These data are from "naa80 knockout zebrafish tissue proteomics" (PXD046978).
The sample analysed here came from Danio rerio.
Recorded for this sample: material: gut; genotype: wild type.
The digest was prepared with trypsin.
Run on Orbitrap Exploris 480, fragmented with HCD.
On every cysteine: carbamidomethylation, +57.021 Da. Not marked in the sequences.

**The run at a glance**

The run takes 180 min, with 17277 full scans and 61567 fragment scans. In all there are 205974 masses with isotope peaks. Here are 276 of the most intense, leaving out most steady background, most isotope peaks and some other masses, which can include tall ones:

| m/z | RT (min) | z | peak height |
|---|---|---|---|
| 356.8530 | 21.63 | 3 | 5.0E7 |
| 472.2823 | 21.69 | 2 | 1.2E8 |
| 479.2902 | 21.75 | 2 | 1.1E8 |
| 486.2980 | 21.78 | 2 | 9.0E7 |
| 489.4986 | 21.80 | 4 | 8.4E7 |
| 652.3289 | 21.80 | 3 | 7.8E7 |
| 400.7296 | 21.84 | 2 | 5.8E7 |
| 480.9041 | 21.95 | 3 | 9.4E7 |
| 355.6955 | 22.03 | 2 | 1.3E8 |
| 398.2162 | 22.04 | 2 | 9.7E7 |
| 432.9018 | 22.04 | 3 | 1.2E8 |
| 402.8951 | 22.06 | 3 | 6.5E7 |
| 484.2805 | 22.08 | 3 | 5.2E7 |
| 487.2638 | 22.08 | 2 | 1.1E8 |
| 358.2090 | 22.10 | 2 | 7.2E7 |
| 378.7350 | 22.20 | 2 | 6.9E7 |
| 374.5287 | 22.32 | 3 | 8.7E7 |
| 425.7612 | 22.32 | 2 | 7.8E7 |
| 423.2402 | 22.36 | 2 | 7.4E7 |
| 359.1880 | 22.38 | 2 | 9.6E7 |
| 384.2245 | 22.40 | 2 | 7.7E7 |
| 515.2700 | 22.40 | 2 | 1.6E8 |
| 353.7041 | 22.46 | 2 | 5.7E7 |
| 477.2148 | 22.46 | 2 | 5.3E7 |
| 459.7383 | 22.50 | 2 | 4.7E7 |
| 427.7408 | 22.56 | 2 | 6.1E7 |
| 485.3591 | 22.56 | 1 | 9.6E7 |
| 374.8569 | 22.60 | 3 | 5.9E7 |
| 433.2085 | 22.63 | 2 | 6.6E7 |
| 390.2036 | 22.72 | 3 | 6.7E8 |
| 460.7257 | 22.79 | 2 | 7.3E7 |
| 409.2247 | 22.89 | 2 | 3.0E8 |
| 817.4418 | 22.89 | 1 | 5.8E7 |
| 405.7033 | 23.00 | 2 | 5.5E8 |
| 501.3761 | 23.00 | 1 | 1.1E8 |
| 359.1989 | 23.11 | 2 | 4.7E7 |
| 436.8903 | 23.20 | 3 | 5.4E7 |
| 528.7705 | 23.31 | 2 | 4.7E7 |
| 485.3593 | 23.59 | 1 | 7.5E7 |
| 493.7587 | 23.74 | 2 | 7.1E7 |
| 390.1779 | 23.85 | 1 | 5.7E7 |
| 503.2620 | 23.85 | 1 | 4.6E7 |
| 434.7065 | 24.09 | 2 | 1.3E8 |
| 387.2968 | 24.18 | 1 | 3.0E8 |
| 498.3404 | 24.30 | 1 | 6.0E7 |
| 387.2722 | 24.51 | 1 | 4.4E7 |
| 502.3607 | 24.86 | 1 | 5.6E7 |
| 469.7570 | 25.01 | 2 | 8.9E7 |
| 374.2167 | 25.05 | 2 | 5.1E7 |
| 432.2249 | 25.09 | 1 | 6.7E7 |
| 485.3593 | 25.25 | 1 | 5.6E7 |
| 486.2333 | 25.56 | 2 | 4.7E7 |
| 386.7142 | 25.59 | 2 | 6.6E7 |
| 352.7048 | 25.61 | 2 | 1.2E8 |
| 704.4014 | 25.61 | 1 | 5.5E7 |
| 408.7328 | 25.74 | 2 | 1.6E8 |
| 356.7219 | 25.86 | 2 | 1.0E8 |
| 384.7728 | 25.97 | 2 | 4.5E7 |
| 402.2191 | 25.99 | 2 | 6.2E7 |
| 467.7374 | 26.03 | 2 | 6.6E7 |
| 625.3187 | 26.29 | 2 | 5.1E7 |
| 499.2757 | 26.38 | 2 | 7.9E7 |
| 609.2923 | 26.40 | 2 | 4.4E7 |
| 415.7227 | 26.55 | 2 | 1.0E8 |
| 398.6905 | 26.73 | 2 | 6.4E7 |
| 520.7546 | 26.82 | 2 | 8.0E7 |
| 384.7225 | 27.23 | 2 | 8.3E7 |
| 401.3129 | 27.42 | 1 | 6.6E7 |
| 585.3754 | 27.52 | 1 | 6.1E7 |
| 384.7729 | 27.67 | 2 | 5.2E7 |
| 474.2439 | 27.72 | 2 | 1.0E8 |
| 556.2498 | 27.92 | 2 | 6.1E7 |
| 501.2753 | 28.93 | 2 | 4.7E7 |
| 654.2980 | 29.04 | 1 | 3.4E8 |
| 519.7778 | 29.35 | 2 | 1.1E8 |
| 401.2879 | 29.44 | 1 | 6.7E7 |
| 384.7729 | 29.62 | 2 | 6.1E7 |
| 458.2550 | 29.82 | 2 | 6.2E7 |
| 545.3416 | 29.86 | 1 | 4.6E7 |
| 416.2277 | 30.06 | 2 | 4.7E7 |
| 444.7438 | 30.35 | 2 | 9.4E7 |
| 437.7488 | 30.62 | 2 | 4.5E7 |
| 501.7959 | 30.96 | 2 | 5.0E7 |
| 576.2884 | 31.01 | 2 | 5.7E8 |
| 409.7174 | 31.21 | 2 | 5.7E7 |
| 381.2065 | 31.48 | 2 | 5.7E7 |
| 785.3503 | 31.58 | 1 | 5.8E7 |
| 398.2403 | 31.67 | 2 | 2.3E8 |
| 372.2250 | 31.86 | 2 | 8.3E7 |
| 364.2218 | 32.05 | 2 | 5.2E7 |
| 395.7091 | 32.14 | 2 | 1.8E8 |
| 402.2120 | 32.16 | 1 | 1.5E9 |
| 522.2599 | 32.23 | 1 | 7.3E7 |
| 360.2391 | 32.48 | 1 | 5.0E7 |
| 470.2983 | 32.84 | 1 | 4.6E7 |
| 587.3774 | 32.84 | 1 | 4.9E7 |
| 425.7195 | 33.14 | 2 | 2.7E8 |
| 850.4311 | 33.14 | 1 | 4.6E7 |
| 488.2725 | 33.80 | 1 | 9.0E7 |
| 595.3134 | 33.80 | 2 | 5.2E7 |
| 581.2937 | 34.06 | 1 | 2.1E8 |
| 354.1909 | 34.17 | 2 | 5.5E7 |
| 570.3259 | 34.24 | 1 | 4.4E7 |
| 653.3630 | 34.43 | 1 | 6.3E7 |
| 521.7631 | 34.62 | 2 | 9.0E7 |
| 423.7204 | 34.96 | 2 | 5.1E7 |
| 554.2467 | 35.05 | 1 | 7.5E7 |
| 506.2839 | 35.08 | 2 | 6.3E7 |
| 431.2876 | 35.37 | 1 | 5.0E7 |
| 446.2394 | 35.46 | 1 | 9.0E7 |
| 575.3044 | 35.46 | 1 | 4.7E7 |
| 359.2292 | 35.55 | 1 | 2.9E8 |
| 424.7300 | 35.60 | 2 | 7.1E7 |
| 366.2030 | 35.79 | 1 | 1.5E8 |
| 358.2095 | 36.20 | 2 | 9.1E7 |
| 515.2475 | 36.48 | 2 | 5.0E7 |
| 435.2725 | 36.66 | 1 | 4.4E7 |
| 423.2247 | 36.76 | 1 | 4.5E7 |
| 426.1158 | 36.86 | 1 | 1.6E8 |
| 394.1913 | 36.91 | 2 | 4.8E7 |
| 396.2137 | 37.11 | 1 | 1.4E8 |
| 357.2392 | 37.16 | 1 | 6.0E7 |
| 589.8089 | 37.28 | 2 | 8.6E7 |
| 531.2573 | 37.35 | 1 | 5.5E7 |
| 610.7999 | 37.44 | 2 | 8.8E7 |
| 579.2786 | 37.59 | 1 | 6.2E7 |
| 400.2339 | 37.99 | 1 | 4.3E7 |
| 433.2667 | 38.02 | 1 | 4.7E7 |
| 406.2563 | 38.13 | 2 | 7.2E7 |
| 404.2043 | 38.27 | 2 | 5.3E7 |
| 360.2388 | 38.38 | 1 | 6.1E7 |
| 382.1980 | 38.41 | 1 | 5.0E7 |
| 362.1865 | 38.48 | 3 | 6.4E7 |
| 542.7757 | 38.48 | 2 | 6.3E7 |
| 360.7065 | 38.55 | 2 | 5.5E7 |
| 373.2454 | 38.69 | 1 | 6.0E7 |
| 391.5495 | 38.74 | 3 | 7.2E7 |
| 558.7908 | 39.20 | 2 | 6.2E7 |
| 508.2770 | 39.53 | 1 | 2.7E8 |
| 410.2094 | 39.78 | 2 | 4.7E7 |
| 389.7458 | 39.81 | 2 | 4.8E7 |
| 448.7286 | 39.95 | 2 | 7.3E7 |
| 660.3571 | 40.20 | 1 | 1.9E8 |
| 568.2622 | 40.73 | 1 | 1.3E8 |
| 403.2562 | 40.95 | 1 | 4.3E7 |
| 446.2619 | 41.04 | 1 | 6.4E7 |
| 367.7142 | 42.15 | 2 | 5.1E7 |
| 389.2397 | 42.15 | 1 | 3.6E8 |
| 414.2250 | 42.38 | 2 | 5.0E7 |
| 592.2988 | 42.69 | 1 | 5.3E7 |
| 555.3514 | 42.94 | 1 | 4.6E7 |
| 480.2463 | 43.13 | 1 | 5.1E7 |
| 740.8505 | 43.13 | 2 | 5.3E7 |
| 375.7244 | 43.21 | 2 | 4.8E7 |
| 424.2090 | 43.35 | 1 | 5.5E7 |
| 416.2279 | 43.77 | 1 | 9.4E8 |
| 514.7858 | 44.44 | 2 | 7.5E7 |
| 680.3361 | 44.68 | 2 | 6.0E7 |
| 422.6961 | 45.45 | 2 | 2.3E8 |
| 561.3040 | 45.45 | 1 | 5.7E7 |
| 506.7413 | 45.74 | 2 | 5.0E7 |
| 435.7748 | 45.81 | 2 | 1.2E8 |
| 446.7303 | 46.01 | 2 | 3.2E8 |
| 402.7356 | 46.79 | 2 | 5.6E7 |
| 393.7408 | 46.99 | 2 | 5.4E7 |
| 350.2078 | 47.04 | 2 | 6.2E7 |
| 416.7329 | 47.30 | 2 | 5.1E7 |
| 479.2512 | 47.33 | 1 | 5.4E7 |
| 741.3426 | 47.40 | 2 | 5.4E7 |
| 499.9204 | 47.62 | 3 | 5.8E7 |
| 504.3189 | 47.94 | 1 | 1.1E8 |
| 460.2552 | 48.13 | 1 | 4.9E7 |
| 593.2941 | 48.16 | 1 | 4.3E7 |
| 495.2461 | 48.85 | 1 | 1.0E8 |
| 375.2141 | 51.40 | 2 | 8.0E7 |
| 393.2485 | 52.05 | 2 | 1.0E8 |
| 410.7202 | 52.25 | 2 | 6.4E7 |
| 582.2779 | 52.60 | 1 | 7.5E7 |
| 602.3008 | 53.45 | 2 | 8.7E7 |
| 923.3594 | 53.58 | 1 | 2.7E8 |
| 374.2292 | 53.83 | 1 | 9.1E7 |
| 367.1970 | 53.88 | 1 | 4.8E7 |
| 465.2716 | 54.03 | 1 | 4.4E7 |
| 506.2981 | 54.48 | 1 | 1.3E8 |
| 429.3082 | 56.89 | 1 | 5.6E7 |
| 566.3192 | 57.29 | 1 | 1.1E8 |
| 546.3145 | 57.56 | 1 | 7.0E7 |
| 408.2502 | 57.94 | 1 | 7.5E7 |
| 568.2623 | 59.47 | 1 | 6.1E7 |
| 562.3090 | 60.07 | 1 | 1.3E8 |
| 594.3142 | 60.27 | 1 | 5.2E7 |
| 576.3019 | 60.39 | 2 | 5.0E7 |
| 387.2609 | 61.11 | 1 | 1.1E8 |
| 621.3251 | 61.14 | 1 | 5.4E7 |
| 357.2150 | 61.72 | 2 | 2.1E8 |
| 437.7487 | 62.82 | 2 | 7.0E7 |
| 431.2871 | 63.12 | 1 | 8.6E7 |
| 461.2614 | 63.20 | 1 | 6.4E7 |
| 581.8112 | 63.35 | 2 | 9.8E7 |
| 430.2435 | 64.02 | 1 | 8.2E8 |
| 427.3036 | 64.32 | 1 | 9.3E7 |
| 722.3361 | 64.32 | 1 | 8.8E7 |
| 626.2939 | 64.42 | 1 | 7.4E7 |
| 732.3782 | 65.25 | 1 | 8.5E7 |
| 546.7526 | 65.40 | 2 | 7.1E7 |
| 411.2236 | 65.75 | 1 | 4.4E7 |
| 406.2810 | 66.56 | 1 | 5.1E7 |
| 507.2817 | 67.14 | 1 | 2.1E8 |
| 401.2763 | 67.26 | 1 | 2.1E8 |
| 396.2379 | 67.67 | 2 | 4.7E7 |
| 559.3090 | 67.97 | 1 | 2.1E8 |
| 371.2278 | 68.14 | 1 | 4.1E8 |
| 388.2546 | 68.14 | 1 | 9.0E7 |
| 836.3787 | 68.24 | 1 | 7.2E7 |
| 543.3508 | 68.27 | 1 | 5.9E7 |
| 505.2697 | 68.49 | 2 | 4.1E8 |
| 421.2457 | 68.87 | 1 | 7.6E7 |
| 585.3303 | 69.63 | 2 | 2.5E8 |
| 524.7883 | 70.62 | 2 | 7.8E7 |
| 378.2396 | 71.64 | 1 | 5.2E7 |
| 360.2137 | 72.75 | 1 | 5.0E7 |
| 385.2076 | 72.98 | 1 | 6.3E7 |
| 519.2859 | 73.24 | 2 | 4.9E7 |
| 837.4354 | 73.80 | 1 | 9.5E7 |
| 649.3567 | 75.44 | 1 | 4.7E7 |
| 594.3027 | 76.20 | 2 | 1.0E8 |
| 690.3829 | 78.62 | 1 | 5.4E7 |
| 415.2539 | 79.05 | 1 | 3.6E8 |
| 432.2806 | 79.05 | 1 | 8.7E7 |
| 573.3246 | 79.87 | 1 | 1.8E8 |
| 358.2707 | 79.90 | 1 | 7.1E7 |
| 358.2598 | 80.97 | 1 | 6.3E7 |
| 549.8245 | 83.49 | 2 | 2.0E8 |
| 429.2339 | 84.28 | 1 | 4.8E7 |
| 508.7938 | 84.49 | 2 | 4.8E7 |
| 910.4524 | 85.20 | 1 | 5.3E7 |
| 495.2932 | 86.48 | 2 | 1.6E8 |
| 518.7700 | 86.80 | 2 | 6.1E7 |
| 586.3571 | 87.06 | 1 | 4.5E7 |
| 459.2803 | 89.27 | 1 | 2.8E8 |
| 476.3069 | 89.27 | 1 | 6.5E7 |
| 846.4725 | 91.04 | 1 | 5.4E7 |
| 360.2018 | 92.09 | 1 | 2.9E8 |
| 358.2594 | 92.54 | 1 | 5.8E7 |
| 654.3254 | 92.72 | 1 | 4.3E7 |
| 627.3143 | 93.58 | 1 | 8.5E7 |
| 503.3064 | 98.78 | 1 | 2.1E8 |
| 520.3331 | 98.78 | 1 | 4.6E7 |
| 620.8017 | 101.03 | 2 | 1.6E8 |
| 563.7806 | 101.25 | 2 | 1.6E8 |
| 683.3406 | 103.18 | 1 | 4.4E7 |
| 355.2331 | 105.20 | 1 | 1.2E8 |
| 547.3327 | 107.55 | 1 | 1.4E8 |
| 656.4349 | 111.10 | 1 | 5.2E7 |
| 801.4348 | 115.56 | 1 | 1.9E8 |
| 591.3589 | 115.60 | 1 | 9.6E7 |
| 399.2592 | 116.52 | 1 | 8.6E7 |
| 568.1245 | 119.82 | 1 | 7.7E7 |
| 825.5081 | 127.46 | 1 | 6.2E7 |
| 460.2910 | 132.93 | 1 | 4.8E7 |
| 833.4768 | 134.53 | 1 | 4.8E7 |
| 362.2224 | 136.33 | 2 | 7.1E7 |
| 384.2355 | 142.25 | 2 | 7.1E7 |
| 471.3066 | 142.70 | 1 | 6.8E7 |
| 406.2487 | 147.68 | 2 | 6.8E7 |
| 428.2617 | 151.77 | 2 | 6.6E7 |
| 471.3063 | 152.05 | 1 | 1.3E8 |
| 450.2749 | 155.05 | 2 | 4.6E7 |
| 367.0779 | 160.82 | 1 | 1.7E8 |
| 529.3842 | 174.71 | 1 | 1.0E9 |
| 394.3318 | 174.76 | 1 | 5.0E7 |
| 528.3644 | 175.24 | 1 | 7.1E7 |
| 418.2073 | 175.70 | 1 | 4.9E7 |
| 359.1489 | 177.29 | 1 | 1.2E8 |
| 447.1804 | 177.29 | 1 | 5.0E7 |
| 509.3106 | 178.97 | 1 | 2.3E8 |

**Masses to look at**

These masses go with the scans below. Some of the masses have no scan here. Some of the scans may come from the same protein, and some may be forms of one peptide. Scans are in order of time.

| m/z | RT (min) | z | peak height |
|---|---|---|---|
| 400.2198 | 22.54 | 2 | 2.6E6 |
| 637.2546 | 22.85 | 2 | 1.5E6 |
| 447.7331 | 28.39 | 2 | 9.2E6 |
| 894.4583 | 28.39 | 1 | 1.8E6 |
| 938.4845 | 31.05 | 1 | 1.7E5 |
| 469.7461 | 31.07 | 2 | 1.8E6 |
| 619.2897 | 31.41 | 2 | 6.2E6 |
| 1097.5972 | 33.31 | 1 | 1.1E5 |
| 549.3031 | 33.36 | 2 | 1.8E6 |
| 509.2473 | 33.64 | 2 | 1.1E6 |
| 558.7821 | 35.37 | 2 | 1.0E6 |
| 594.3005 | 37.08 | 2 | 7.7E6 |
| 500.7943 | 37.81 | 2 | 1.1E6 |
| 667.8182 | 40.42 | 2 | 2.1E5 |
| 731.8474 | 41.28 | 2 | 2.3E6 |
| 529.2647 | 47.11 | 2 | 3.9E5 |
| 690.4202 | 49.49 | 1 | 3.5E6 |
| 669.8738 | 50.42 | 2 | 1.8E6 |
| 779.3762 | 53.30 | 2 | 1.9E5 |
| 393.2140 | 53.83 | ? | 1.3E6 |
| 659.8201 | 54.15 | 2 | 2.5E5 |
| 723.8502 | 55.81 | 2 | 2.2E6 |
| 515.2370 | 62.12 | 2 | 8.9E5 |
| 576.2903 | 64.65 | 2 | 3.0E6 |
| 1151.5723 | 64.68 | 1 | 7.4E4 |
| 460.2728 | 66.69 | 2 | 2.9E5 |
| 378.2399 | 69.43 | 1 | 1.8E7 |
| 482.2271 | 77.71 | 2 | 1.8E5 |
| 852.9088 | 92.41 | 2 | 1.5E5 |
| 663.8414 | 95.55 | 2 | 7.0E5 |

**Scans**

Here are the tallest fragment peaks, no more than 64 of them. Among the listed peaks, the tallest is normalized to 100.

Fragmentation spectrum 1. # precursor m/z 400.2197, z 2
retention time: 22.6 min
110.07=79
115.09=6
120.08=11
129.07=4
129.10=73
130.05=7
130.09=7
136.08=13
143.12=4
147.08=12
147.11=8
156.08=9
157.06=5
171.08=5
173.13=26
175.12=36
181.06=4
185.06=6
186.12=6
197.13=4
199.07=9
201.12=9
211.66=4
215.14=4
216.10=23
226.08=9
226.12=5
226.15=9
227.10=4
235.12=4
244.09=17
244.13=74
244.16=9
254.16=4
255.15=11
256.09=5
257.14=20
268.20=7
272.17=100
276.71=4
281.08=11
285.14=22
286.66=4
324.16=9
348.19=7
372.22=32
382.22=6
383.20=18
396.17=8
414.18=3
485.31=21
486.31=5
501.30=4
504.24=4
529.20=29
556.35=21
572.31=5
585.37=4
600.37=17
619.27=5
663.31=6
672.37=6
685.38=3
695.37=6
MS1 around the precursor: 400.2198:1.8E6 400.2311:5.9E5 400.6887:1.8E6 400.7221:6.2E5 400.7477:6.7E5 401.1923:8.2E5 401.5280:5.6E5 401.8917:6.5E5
Proposed peptide: NEAIKPQ [high]
From: Aminopeptidase (anpepb.1, A4FUN4)
Ions assigned: y2 = 244.13, y3 = 372.22, a2 = 216.10, y4 = 485.31, y5 = 556.35, b2 = 244.09, y1 = 147.08, b2-H2O = 226.08, y1-NH3 = 130.05, y2-H2O = 226.12, y2-NH3 = 227.10, y1-H2O = 129.07, y6 = 685.38

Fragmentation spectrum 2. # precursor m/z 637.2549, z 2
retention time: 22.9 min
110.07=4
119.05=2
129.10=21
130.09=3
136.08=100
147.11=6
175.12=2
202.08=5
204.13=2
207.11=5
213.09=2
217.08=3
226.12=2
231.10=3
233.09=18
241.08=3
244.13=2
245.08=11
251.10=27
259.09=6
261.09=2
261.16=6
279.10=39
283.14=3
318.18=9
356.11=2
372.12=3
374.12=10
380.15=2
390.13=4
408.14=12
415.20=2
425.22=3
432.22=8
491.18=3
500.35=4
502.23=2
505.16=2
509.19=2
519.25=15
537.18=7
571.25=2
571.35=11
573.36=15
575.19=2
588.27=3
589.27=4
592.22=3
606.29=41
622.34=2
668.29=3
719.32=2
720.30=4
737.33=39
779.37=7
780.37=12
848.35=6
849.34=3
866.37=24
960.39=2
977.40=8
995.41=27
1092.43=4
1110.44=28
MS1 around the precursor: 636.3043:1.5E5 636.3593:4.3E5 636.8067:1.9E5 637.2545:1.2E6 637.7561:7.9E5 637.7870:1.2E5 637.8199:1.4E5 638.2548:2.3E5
Proposed peptide: YDEEMSSNGNK [high]
From: Aminopeptidase (anpepb.1, A4FUN4)
Ions assigned: immonium Y = 136.08, y6 = 606.29, y7 = 737.33, b2 = 279.10, y10 = 1110.44, a2 = 251.10, y9 = 995.41, y8 = 866.37, y1-H2O = 129.10, y5 = 519.25, b3 = 408.14, internal DE = 245.08, internal DEE = 374.12, y3 = 318.18, y4 = 432.22, y9-H2O = 977.40, b4 = 537.18, internal EE = 259.09, y8-H2O = 848.35, y2 = 261.16, y1 = 147.11, internal SN = 202.08, y7-NH3 = 720.30, b3-H2O = 390.13, y10-H2O = 1092.43, internal EE-CO = 231.10, y8-NH3 = 849.34, internal EE-H2O = 241.08, y1-NH3 = 130.09, y6-H2O = 588.27, internal DE-CO = 217.08, a4 = 509.19, y4-NH3 = 415.20, internal DEEM = 505.16, internal DEE-H2O = 356.11, y2-NH3 = 244.13, y7-H2O = 719.32, b2-H2O = 261.09

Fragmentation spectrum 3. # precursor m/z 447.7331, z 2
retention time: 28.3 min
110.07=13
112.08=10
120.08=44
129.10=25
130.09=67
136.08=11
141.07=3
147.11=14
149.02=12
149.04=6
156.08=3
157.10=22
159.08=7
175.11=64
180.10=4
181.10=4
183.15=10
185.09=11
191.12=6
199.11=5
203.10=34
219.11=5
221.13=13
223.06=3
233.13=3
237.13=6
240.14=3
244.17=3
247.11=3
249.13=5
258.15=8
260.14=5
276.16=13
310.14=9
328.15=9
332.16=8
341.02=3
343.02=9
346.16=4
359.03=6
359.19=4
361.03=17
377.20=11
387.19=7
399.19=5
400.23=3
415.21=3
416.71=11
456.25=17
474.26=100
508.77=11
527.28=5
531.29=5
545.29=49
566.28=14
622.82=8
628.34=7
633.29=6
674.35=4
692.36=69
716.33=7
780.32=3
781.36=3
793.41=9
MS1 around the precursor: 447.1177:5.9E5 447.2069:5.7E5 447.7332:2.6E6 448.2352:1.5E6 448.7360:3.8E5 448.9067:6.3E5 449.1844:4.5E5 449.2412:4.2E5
Proposed peptide: TTFAPTEK [high]
From: Aminopeptidase (anpepb.1, A4FUN4)
Ions assigned: y4 = 474.26, y6 = 692.36, y1-NH3 = 130.09, a2 = 175.11, y5 = 545.29, immonium F = 120.08, b2 = 203.10, y1-H2O = 129.10, y4-H2O = 456.25, y1 = 147.11, internal TF-CO = 221.13, y2 = 276.16, b2-H2O = 185.09, y3 = 377.20, internal PTE-H2O = 310.14, y7 = 793.41, internal PTE = 328.15, y2-H2O = 258.15, b3-H2O = 332.16, internal FA-CO = 191.12, internal PT = 199.11, y5-H2O = 527.28, internal FA = 219.11, internal TF = 249.13, internal PT-H2O = 181.10, y6-H2O = 674.35, y3-H2O = 359.19

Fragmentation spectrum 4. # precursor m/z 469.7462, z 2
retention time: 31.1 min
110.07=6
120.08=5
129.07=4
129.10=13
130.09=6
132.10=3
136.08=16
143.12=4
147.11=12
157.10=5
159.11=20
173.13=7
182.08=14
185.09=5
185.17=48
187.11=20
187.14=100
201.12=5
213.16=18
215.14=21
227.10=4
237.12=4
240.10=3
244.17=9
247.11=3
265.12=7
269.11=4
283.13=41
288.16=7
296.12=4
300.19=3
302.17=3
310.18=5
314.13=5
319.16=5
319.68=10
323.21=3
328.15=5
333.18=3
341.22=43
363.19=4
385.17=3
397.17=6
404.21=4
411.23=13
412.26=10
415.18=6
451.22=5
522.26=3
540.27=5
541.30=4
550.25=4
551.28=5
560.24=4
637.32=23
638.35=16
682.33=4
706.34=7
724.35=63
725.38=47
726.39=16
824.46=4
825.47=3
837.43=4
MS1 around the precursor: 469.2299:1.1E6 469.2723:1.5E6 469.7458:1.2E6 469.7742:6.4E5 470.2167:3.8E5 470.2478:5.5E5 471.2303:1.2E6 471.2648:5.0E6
Proposed peptide: TLSPETYK [high]
From: Aminopeptidase (anpepb.1, A4FUN4)
Ions assigned: a2 = 187.14, y6 = 724.35, y5 = 637.32, b2 = 215.14, immonium Y = 136.08, y1-H2O = 129.10, y3 = 411.23, y1 = 147.11, y6-H2O = 706.34, y1-NH3 = 130.09, internal SPET = 415.18, y4 = 540.27, y2 = 310.18, internal SPE = 314.13, y5++ = 319.16, internal PET = 328.15, internal SPE-H2O = 296.12, y7 = 837.43, b3 = 302.17, y4-H2O = 522.26

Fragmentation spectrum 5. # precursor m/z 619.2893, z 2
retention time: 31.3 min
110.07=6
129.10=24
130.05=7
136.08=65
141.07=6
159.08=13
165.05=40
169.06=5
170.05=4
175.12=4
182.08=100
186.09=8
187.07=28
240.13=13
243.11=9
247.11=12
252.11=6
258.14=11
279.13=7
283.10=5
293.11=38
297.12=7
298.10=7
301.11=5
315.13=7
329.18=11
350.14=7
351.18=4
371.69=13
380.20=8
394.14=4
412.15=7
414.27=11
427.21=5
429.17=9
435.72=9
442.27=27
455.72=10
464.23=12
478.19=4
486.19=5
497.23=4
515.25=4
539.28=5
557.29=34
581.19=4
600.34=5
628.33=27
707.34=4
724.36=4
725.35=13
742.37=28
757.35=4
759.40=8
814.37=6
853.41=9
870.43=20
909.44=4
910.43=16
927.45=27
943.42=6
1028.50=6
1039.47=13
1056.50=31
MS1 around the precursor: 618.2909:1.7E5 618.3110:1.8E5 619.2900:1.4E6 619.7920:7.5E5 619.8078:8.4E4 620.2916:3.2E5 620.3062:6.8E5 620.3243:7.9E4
Proposed peptide: KEAIDANQGEY [high]
From: Aminopeptidase (anpepb.1, A4FUN4)
Ions assigned: y1 = 182.08, immonium Y = 136.08, y2-H2O = 293.11, b5 = 557.29, b10 = 1056.50, b7 = 742.37, internal DA = 187.07, b9 = 927.45, b4 = 442.27, b6 = 628.33, b8 = 870.43, b9-NH3 = 910.43, b10-NH3 = 1039.47, b7++ = 371.69, internal DA-CO = 159.08, b2-H2O = 240.13, b7-NH3 = 725.35, b9++ = 464.23, b3 = 329.18, a4 = 414.27, b2 = 258.14, b9-NH3++ = 455.72, b8++ = 435.72, internal DANQ = 429.17, internal NQ = 243.11, b8-NH3 = 853.41, internal AN = 186.09, internal QGE-H2O = 297.12, internal QGE = 315.13, y3-H2O = 350.14, a10 = 1028.50, b8-NH3++ = 427.21, internal DAN = 301.11, b5-H2O = 539.28, a6 = 600.34, b7-H2O = 724.36, y4-H2O = 478.19, b9-H2O = 909.44

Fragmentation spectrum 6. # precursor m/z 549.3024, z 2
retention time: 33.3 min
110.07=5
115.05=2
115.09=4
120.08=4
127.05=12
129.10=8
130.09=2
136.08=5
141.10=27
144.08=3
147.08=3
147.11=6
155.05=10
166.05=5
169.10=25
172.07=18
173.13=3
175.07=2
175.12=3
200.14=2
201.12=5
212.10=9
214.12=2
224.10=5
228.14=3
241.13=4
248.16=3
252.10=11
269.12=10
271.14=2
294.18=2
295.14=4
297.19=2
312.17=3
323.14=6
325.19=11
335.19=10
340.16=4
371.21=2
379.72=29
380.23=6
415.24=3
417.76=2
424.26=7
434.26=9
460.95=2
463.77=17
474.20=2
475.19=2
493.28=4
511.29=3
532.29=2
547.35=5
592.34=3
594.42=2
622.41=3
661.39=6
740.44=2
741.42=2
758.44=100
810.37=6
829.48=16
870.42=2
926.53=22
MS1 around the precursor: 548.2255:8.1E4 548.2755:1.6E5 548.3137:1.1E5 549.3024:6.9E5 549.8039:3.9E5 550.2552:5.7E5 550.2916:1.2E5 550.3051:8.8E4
Proposed peptide: GNPAPNIVSTK [high]
From: Aminopeptidase (anpepb.1, A4FUN4)
Ions assigned: y7 = 758.44, y7++ = 379.72, internal PA-CO = 141.10, internal PA = 169.10, y9 = 926.53, b2 = 172.07, y9++ = 463.77, y8 = 829.48, b3-NH3 = 252.10, internal PNI = 325.19, b2-NH3 = 155.05, y3 = 335.19, b3 = 269.12, internal NP = 212.10, y4 = 434.26, y1-H2O = 129.10, internal PNIV = 424.26, y6 = 661.39, b4-NH3 = 323.14, y1 = 147.11, y5 = 547.35, internal PAPNI = 493.28, a3 = 241.13, b4 = 340.16, internal PNIVS = 511.29, a4 = 312.17, a2 = 144.08, y2 = 248.16, internal NI = 228.14, internal PAPNIV = 592.34, y8++ = 415.24, internal NI-CO = 200.14, y7-H2O = 740.44, y1-NH3 = 130.09, y7-NH3++ = 371.21, y7-NH3 = 741.42

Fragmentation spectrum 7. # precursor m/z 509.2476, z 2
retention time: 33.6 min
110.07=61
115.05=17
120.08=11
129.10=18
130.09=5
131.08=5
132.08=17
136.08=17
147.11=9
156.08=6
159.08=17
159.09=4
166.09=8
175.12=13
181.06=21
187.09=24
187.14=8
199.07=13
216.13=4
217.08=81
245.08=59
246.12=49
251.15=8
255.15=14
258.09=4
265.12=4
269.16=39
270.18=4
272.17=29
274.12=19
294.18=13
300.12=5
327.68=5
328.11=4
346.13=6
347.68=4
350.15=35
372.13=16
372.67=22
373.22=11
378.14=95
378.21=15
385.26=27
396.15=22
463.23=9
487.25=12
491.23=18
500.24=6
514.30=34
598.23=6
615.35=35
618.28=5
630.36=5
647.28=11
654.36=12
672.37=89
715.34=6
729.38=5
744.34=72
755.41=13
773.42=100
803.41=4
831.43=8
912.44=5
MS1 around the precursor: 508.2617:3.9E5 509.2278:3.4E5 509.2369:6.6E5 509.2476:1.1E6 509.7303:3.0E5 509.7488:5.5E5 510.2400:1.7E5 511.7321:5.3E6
Proposed peptide: DETGTELPR [high]
From: Aminopeptidase (anpepb.1, A4FUN4)
Ions assigned: y7 = 773.42, y6 = 672.37, a2 = 217.08, b2 = 245.08, y5 = 615.35, y4 = 514.30, y2 = 272.17, y3 = 385.26, internal TG = 159.08, y7-H2O++ = 378.21, y2-NH3 = 255.15, y1 = 175.12, y7-H2O = 755.41, y6-H2O = 654.36, parent-H2O++ = 500.24, b3 = 346.13, y6-H2O++ = 327.68, internal TG-CO = 131.08, b3-H2O = 328.11

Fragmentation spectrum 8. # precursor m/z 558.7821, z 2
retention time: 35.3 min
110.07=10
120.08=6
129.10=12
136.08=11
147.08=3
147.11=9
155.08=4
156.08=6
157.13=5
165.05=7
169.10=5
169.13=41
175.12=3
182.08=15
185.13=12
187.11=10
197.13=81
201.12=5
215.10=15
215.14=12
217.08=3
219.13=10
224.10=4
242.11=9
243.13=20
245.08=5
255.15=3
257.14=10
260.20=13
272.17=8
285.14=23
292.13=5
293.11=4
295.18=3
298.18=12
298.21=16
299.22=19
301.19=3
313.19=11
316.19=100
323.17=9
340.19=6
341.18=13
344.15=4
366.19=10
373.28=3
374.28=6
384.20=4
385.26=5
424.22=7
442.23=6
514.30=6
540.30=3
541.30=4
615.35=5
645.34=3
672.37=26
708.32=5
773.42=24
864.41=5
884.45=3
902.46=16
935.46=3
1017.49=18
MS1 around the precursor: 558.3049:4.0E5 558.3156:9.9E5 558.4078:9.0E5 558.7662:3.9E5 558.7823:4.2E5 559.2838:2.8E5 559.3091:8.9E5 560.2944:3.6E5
Against scan 7, this peptide measures about 99.07 Da heavier. Shared peaks include scan 7's y1, y2, y3, y4, y5, y6 and y7. Shifted by that mass: that scan's b2 to 344.15 (b3 here).
Proposed peptide: VDETGTELPR [high]
From: Aminopeptidase (anpepb.1, A4FUN4)
Ions assigned: y6 = 672.37, y7 = 773.42, y9 = 1017.49, y8 = 902.46, b2 = 215.10, a2 = 187.11, y2 = 272.17, y4 = 514.30, y3 = 385.26, y5 = 615.35, b3 = 344.15, y8-H2O = 884.45, y2-NH3 = 255.15, y1 = 175.12

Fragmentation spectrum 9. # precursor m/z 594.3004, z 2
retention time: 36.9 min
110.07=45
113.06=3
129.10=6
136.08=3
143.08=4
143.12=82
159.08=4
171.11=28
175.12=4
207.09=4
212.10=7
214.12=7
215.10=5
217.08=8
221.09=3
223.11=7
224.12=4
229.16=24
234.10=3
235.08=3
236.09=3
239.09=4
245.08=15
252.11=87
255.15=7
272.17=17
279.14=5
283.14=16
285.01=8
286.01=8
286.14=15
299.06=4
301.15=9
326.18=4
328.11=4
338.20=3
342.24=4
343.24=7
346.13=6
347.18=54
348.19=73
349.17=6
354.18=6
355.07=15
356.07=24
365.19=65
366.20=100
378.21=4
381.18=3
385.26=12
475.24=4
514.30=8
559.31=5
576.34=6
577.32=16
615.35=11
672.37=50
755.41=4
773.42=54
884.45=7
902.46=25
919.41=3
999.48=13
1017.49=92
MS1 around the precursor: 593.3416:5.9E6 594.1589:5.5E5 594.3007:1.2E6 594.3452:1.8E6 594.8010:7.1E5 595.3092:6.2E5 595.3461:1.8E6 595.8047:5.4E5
Relative to scan 8, this peptide measures about 71.04 Da heavier. Recurring here: that scan's y2, y3, y4, y5, y6, y7, y8 and y9. Shifted by that mass: that scan's b2 to 286.14 (b3 here).
Proposed peptide: AVDETGTELPR [high]
From: Aminopeptidase (anpepb.1, A4FUN4)
Ions assigned: y9 = 1017.49, a2 = 143.12, y7 = 773.42, y6 = 672.37, b2 = 171.11, y8 = 902.46, y2 = 272.17, b3 = 286.14, y9-H2O = 999.48, y3 = 385.26, y5 = 615.35, y4 = 514.30, y2-NH3 = 255.15, y8-H2O = 884.45, internal DET = 346.13, y7-H2O = 755.41, y7-H2O++ = 378.21, y1 = 175.12, internal DET-H2O = 328.11

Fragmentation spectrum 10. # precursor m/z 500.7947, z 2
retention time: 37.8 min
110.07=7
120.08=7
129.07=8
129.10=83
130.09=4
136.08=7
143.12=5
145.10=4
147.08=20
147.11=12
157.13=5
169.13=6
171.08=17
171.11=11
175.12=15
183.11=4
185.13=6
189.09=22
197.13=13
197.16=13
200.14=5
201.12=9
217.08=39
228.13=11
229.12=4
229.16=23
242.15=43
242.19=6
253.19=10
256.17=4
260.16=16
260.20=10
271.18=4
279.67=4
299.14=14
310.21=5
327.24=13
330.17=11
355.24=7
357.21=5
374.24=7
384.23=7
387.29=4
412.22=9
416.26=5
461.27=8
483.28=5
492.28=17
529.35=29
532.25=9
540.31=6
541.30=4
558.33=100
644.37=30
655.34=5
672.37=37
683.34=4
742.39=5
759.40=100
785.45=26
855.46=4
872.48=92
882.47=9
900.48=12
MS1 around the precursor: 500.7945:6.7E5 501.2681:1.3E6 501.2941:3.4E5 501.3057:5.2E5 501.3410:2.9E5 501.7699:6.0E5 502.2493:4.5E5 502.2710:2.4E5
Proposed peptide: KLDDLQIR [high]
From: Aminopeptidase (anpepb.1, A4FUN4)
Ions assigned: y6 = 759.40, y7 = 872.48, y5 = 644.37, y4 = 529.35, parent-NH3++ = 492.28, y1 = 175.12, internal LQI = 355.24, b2 = 242.19, y3 = 416.26, b3 = 357.21, y7-NH3 = 855.46, y2-NH3 = 271.18

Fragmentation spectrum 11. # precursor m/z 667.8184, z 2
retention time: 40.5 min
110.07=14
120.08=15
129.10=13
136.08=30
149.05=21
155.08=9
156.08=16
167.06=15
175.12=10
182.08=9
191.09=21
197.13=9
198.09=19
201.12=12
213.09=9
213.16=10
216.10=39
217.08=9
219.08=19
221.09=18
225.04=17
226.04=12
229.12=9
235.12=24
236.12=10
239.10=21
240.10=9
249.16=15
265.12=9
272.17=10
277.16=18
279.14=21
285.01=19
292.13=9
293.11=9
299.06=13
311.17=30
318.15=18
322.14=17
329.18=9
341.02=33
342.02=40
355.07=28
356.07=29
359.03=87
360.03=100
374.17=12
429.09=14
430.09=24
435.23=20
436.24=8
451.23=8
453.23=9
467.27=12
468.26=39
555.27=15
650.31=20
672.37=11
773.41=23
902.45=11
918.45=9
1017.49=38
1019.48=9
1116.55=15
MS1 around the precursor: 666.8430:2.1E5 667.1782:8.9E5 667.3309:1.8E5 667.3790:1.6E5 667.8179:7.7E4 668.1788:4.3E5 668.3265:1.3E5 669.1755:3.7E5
Against scan 9, this peptide measures about 147.04 Da heavier. The peaks in common include scan 9's y1, y2, y6, y7, y8 and y9. Shifted by that mass: scan 9's b2 to 318.15 (b3 here).
Proposed peptide: M[+15.9949]AVDETGTELPR [fairly high]
From: Aminopeptidase (anpepb.1, A4FUN4)
Ions assigned: y9 = 1017.49, y7 = 773.41, a2 = 191.09, b2 = 219.08, b3 = 318.15, y10 = 1116.55, y6 = 672.37, y8 = 902.45, y1 = 175.12, y2 = 272.17, b2-CH4SO = 155.08

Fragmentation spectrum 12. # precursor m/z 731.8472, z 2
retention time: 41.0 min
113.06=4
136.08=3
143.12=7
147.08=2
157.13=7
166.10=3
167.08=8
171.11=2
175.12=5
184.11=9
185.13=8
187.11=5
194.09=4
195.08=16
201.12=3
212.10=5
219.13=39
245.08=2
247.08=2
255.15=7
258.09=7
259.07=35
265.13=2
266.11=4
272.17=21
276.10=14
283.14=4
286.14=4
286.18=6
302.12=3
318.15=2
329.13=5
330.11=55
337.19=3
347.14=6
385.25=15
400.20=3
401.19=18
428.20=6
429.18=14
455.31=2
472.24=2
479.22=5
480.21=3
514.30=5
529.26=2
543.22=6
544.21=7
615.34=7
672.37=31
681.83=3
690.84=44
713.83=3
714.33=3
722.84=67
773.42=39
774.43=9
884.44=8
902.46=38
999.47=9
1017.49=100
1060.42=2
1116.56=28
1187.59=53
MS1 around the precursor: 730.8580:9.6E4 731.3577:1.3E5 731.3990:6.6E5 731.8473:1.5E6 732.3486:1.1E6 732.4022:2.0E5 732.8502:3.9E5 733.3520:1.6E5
Against scan 11, this peptide measures about 128.06 Da heavier. The peaks in common include scan 11's y1, y2, y6, y7, y8, y9 and y10. Shifted by that mass: that scan's b2 to 347.14 (b3 here).
Proposed peptide: QM[+15.9949]AVDETGTELPR [high]
From: Aminopeptidase (anpepb.1, A4FUN4)
Ions assigned: y9 = 1017.49, parent-H2O++ = 722.84, b3-NH3 = 330.11, y11 = 1187.59, y7 = 773.42, y8 = 902.46, b2-NH3 = 259.07, y6 = 672.37, y10 = 1116.56, y2 = 272.17, y3 = 385.25, b2 = 276.10, b4-NH3 = 429.18, y9-H2O = 999.47, y8-H2O = 884.44, b2-H2O = 258.09, internal AV-CO = 143.12, b5-NH3 = 544.21, y5 = 615.34, y2-NH3 = 255.15, b4-H2O = 428.20, b5-H2O = 543.22, b3 = 347.14, y1 = 175.12, b2-CH4SO = 212.10, b3-H2O = 329.13, y4 = 514.30, b3-CH4SO = 283.14, internal AVD = 286.14, b10-H2O = 1060.42, internal M[+15.9949]AV = 318.15, internal DE = 245.08, internal AV = 171.11

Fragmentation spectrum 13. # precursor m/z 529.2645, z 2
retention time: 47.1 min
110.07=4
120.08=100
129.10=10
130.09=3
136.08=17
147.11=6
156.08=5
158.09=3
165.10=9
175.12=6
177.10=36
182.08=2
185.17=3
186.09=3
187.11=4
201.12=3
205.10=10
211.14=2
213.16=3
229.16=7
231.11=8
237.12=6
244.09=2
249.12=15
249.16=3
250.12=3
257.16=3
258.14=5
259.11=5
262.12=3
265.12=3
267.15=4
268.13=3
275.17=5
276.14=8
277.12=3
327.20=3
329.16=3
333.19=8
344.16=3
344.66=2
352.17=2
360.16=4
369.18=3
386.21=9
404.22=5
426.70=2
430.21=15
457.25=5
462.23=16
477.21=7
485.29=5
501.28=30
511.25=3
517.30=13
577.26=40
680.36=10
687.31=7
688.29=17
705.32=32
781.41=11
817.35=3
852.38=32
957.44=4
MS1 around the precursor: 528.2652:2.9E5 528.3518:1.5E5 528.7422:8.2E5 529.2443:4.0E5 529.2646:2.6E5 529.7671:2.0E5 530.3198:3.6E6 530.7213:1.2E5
Proposed peptide: EFTYIEQK [high]
From: Aminopeptidase (anpepb.1, A4FUN4)
Ions assigned: immonium F = 120.08, immonium Y = 136.08, a2 = 249.12, y4 = 517.30, y6 = 781.41, y1-H2O = 129.10, y5 = 680.36, y3-H2O = 386.21, y1 = 147.11, b2-H2O = 259.11, y3 = 404.22, y2-NH3 = 258.14, y2 = 275.17, b3-H2O = 360.16, y1-NH3 = 130.09, y2-H2O = 257.16, b2 = 277.12

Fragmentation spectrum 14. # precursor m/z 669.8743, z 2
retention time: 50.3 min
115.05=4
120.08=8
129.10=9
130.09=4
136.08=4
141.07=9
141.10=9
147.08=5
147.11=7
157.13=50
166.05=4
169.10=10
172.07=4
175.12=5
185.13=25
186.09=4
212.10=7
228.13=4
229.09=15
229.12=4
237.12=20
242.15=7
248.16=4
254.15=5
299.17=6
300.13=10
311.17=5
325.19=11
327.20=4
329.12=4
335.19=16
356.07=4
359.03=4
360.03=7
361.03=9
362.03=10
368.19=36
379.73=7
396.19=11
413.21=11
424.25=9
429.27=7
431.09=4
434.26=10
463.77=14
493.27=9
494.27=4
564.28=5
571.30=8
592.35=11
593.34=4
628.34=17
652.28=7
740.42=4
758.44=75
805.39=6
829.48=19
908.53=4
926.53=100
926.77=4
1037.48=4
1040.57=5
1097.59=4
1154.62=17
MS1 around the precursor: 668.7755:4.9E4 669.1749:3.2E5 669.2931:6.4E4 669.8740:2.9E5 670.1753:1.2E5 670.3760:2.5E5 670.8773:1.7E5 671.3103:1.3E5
Compared with scan 6, this peptide measures about 241.14 Da heavier. Shared peaks include scan 6's y2, y3, y4, y7, y7++, y8, y9 and y9++. Shifted by that mass: that scan's b2 to 413.21 (b5 here).
Proposed peptide: ALGGNPAPNIVSTK [high]
From: Aminopeptidase (anpepb.1, A4FUN4)
Ions assigned: y9 = 926.53, y7 = 758.44, a2 = 157.13, b2 = 185.13, y8 = 829.48, y12 = 1154.62, y3 = 335.19, internal GGN = 229.09, y9++ = 463.77, internal PAPNIV = 592.35, internal PNI = 325.19, b5 = 413.21, b5-NH3 = 396.19, y4 = 434.26, internal PA = 169.10, internal PA-CO = 141.10, y1-H2O = 129.10, internal PNIV = 424.25, y7++ = 379.73, b3 = 242.15, internal NP = 212.10, y1 = 147.11, b4 = 299.17, b7-NH3 = 564.28, y10 = 1040.57, internal NI = 228.13, y11 = 1097.59, internal GN = 172.07, y2 = 248.16, internal GG = 115.05, internal NIV = 327.20, y9-H2O = 908.53, y1-NH3 = 130.09

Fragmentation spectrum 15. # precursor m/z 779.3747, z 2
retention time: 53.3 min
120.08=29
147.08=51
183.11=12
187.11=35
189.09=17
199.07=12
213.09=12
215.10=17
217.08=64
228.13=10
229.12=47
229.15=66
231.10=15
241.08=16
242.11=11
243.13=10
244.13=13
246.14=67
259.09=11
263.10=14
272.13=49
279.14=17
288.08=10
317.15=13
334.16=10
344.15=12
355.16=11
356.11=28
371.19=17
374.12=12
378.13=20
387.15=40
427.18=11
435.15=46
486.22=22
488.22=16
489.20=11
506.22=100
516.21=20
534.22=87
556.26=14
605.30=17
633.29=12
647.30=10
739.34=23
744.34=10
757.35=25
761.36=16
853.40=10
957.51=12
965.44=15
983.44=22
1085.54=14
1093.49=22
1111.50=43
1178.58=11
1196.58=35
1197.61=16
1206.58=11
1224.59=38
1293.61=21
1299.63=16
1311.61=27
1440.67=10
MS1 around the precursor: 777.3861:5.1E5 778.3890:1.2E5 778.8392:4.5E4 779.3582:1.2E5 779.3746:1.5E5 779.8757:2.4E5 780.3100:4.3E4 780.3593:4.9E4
Proposed peptide: EEDVQRPEQISEV [high]
From: Aminopeptidase (anpepb.1, A4FUN4)
Ions assigned: y2-H2O = 229.12, b9 = 1111.50, b10 = 1224.59, b3-H2O = 356.11, b11 = 1311.61, b6 = 757.35, b6-H2O = 739.34, b9-H2O = 1093.49, b8 = 983.44, b11-H2O = 1293.61, internal EQI = 371.19, b2-H2O = 241.08, a2 = 231.10, b8-H2O = 965.44, b9++ = 556.26, internal EDV = 344.15, b3 = 374.12, y8 = 957.51, b10-H2O = 1206.58, internal PEQ = 355.16, b2 = 259.09, y3 = 334.16, b12 = 1440.67, b11-H2O++ = 647.30

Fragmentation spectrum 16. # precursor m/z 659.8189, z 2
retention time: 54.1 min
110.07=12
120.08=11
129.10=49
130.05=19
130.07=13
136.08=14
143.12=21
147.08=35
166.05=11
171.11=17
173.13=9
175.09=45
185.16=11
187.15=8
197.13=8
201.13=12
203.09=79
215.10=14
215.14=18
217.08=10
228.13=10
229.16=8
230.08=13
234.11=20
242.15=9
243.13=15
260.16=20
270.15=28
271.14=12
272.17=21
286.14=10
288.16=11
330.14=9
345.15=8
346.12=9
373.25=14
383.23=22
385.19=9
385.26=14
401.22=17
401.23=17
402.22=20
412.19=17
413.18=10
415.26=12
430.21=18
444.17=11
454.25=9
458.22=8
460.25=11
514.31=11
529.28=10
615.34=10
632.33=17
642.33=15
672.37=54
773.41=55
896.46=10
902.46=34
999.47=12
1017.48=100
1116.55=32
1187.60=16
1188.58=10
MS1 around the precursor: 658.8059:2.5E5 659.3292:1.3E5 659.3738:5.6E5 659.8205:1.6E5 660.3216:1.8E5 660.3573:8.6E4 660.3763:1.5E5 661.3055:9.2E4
Against scan 11, the neutral mass is about 16.00 Da lighter. The peaks in common include scan 11's y2, y6, y7, y8, y9 and y10. Shifted by that mass: that scan's b2 to 203.09.
Proposed peptide: MAVDETGTELPR [high]
From: Aminopeptidase (anpepb.1, A4FUN4)
Ions assigned: y9 = 1017.48, b2 = 203.09, y7 = 773.41, y6 = 672.37, a2 = 175.09, y8 = 902.46, y10 = 1116.55, y2 = 272.17, y11 = 1187.60, y3 = 385.26, y9-H2O = 999.47, y5 = 615.34, internal AVD = 286.14, internal DET = 346.12

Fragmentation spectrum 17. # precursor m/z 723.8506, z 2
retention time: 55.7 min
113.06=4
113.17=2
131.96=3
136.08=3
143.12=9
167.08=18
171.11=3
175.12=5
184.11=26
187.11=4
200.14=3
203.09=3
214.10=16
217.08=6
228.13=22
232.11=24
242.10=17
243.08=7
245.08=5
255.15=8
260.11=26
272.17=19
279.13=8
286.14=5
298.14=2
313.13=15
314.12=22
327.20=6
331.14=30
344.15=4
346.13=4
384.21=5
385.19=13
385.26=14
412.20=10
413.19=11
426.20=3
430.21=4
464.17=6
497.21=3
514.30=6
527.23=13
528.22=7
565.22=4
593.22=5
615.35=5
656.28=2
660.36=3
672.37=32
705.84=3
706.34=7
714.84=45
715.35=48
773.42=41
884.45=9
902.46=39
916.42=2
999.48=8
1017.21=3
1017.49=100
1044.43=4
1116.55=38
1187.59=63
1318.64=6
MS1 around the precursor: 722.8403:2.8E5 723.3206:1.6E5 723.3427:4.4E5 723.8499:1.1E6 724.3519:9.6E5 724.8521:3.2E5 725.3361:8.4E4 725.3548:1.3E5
Relative to scan 12, the neutral mass is about 15.99 Da lighter. Recurring here: that scan's y4, y5, y6, y7, y8, y9, y10 and y11. Moved by the same mass: that scan's b2 to 260.11, b3 to 331.14.
Proposed peptide: QMAVDETGTELPR [high]
From: Aminopeptidase (anpepb.1, A4FUN4)
Ions assigned: y9 = 1017.49, y11 = 1187.59, parent-H2O++ iso1 = 715.35, parent-H2O++ = 714.84, y7 = 773.42, y8 = 902.46, y10 = 1116.55, y6 = 672.37, b3 = 331.14, b2 = 260.11, a2 = 232.11, b3-NH3 = 314.12, y2 = 272.17, b2-H2O = 242.10, b3-H2O = 313.13, y3 = 385.26, b5-H2O = 527.23, b4-NH3 = 413.19, b4-H2O = 412.20, internal AV-CO = 143.12, y8-H2O = 884.45, y2-NH3 = 255.15, y9-H2O = 999.48, b2-NH3 = 243.08, internal DE-CO = 217.08, y12 = 1318.64, y4 = 514.30, y1 = 175.12, internal AVD = 286.14, y5 = 615.35, internal DE = 245.08, internal VDE = 344.15, internal DET = 346.13, b10-H2O = 1044.43, b4 = 430.21, internal AV = 171.11, internal MA = 203.09, b6-H2O = 656.28

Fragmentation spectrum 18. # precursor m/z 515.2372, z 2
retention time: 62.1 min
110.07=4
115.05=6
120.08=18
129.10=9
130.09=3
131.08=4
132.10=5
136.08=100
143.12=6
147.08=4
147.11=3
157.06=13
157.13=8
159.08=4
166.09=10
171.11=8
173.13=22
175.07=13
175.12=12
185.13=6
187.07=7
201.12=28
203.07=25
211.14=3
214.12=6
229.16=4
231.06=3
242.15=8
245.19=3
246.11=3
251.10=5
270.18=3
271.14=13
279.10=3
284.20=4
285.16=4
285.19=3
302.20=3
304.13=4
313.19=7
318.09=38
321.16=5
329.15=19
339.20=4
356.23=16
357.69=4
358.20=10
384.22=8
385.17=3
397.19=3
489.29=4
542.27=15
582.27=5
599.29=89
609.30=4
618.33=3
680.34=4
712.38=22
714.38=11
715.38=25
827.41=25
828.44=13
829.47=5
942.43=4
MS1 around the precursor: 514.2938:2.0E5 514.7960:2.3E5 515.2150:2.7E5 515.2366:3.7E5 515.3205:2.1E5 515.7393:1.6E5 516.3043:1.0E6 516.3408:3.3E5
Proposed peptide: SDDLGGFYR [high]
From: Aminopeptidase (anpepb.1, A4FUN4)
Ions assigned: immonium Y = 136.08, y5 = 599.29, b3 = 318.09, y7 = 827.41, b2 = 203.07, y6 = 712.38, immonium F = 120.08, y4 = 542.27, a2 = 175.07, y1 = 175.12, internal LG = 171.11, internal LG-CO = 143.12, internal GG = 115.05, y2-NH3 = 321.16, y5-NH3 = 582.27, y8 = 942.43, internal DD = 231.06

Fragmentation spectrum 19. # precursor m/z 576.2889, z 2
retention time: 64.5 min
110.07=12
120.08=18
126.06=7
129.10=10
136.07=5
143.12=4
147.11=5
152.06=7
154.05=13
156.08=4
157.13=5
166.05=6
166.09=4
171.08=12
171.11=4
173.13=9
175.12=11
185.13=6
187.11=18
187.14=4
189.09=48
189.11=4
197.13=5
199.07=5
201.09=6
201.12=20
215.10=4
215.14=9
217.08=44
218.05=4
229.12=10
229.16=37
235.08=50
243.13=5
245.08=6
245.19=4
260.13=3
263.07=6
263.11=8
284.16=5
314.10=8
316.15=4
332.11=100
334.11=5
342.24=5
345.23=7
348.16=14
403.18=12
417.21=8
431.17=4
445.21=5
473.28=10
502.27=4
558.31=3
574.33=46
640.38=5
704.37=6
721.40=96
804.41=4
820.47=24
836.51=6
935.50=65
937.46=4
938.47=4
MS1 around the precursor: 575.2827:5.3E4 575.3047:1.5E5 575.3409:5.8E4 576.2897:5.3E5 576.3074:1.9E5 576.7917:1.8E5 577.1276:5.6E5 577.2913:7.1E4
Proposed peptide: SEDVFTQGLR [high]
From: Aminopeptidase (anpepb.1, A4FUN4)
Ions assigned: b3 = 332.11, y6 = 721.40, y8 = 935.50, a2 = 189.09, y5 = 574.33, b2 = 217.08, y7 = 820.47, immonium F = 120.08, internal DV-CO = 187.11, a4 = 403.18, y1 = 175.12, y4 = 473.28, b3-H2O = 314.10, y3 = 345.23, internal ED = 245.08, y6-NH3 = 704.37, b2-H2O = 199.07, internal GL-CO = 143.12, internal DV = 215.10, internal GL = 171.11, b4 = 431.17

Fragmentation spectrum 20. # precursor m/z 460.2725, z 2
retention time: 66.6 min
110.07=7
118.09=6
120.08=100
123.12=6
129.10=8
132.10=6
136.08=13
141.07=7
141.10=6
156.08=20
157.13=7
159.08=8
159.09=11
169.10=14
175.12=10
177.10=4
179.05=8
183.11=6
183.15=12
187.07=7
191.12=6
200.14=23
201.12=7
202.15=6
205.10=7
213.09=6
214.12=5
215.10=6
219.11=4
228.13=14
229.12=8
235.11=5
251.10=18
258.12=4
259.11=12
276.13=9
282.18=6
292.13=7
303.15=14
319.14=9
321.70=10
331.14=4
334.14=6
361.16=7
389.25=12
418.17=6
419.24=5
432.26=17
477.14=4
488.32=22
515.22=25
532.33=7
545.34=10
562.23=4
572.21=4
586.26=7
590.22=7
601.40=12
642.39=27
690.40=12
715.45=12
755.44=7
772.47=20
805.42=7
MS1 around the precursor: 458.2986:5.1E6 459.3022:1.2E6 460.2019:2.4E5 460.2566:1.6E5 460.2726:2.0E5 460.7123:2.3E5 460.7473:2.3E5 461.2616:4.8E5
Proposed peptide: FGNLVTIR [high]
From: Aminopeptidase (anpepb.1, A4FUN4)
Ions assigned: immonium F = 120.08, y4 = 488.32, y7 = 772.47, y3 = 389.25, y5 = 601.40, y6 = 715.45, y1 = 175.12, b3 = 319.14, b2 = 205.10, y7-NH3 = 755.44, a2 = 177.10

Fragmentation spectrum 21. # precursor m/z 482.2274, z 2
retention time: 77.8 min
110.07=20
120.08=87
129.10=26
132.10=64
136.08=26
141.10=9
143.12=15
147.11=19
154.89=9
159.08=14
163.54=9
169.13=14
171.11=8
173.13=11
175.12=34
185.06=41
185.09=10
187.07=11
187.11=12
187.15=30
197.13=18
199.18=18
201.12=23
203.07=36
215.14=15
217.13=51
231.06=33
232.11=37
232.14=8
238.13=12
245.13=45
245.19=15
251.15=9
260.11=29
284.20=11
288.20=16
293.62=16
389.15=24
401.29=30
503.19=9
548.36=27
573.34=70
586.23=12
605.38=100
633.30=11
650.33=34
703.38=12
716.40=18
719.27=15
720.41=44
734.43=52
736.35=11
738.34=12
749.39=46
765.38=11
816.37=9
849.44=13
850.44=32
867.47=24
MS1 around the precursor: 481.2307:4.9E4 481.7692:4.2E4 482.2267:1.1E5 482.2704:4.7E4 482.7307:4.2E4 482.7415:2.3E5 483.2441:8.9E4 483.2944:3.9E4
Proposed peptide: CVENTDLI [low]
From: Aminopeptidase (anpepb.1, A4FUN4), if the peptide is right
Ions assigned: y1 = 132.10, a2 = 232.11, b2 = 260.11, b3 = 389.15, y2 = 245.19, b6 = 719.27, b5-H2O = 586.23, b4 = 503.19

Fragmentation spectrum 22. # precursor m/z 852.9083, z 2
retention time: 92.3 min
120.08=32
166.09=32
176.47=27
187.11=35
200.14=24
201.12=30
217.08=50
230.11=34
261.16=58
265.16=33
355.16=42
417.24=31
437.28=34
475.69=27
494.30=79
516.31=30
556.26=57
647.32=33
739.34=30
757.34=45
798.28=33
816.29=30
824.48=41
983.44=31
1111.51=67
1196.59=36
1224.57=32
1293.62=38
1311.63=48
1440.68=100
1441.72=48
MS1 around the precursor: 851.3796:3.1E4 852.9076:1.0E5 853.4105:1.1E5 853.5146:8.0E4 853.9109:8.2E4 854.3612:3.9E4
Against scan 15, this peptide measures about 147.07 Da heavier. Shared peaks include that scan's b6, b8, b9, b9++, b11 and b12.
Proposed peptide: EEDVQRPEQISEVF [high]
From: Aminopeptidase (anpepb.1, A4FUN4)
Ions assigned: b12 = 1440.68, b9 = 1111.51, b9++ = 556.26, internal SE = 217.08, b11 = 1311.63, b6 = 757.34, internal PEQ = 355.16, b11-H2O = 1293.62, b11-H2O++ = 647.32, y2 = 265.16, y1 = 166.09, immonium F = 120.08, b8 = 983.44, b6-H2O = 739.34, internal IS = 201.12

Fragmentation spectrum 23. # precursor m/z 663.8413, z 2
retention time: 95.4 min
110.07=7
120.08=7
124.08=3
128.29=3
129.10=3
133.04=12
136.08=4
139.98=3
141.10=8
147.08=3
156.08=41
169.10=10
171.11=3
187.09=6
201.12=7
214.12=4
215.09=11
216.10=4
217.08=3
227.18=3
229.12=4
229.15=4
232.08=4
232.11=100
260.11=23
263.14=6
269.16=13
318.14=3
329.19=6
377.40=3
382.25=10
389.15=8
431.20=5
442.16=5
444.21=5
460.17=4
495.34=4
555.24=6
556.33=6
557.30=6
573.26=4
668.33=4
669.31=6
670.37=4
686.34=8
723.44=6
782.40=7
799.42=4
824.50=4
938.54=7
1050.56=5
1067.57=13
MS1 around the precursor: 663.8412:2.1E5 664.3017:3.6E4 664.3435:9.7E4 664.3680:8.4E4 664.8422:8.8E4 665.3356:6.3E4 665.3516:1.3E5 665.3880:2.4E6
Proposed peptide: CVENTDLILIH [high]
From: Aminopeptidase (anpepb.1, A4FUN4)
Ions assigned: a2 = 232.11, y1 = 156.08, b2 = 260.11, y9 = 1067.57, y2 = 269.16, a1 = 133.04, y3 = 382.25, b3 = 389.15, y8 = 938.54, immonium H = 110.07, internal VE-CO = 201.12, y6 = 723.44, y9-NH3 = 1050.56, internal ENTD = 460.17, internal VE = 229.12, y4 = 495.34, y7 = 824.50, internal NT = 216.10, internal LI = 227.18, internal TD = 217.08

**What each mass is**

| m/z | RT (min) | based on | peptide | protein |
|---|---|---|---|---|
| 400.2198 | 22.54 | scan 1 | NEAIKPQ | anpepb.1 |
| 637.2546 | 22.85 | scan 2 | YDEEMSSNGNK | anpepb.1 |
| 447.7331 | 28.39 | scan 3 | TTFAPTEK | anpepb.1 |
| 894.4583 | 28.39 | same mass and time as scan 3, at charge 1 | TTFAPTEK | anpepb.1 |
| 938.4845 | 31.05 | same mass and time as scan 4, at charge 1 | TLSPETYK | anpepb.1 |
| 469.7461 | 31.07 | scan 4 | TLSPETYK | anpepb.1 |
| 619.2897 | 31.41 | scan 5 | KEAIDANQGEY | anpepb.1 |
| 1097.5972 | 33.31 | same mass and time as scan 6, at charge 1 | GNPAPNIVSTK | anpepb.1 |
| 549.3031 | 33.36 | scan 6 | GNPAPNIVSTK | anpepb.1 |
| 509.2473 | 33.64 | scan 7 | DETGTELPR | anpepb.1 |
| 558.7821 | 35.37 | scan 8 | VDETGTELPR | anpepb.1 |
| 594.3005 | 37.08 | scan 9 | AVDETGTELPR | anpepb.1 |
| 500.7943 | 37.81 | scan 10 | KLDDLQIR | anpepb.1 |
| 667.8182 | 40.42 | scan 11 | M[+15.9949]AVDETGTELPR | anpepb.1 |
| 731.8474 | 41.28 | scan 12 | QM[+15.9949]AVDETGTELPR | anpepb.1 |
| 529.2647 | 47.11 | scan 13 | EFTYIEQK | anpepb.1 |
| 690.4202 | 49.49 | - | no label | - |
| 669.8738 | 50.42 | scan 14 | ALGGNPAPNIVSTK | anpepb.1 |
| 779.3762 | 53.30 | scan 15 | EEDVQRPEQISEV | anpepb.1 |
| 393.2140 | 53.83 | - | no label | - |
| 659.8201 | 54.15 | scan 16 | MAVDETGTELPR | anpepb.1 |
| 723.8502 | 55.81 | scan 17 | QMAVDETGTELPR | anpepb.1 |
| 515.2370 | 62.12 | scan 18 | SDDLGGFYR | anpepb.1 |
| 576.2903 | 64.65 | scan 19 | SEDVFTQGLR | anpepb.1 |
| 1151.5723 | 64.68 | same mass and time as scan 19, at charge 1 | SEDVFTQGLR | anpepb.1 |
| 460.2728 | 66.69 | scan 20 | FGNLVTIR | anpepb.1 |
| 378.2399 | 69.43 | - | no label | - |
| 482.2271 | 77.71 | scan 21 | CVENTDLI (uncertain) | anpepb.1, if the peptide is right |
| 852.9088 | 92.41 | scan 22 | EEDVQRPEQISEVF | anpepb.1 |
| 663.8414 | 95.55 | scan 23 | CVENTDLILIH | anpepb.1 |

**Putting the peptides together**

- Scans 1, 2, 3, 4, 5, 6, 7, 8, 9, 10, 11, 12, 13, 14, 15, 16, 17, 18, 19, 20, 22 and 23: 20 peptides of Aminopeptidase (anpepb.1, A4FUN4). These scans cover residues 82-89, 116-126, 140-153, 186-194, 267-274, 286-300, 305-315, 368-378, 394-401, 458-471, 491-500, 521-533 and 591-597 of its 965 residues. Scan 21 may belong here too.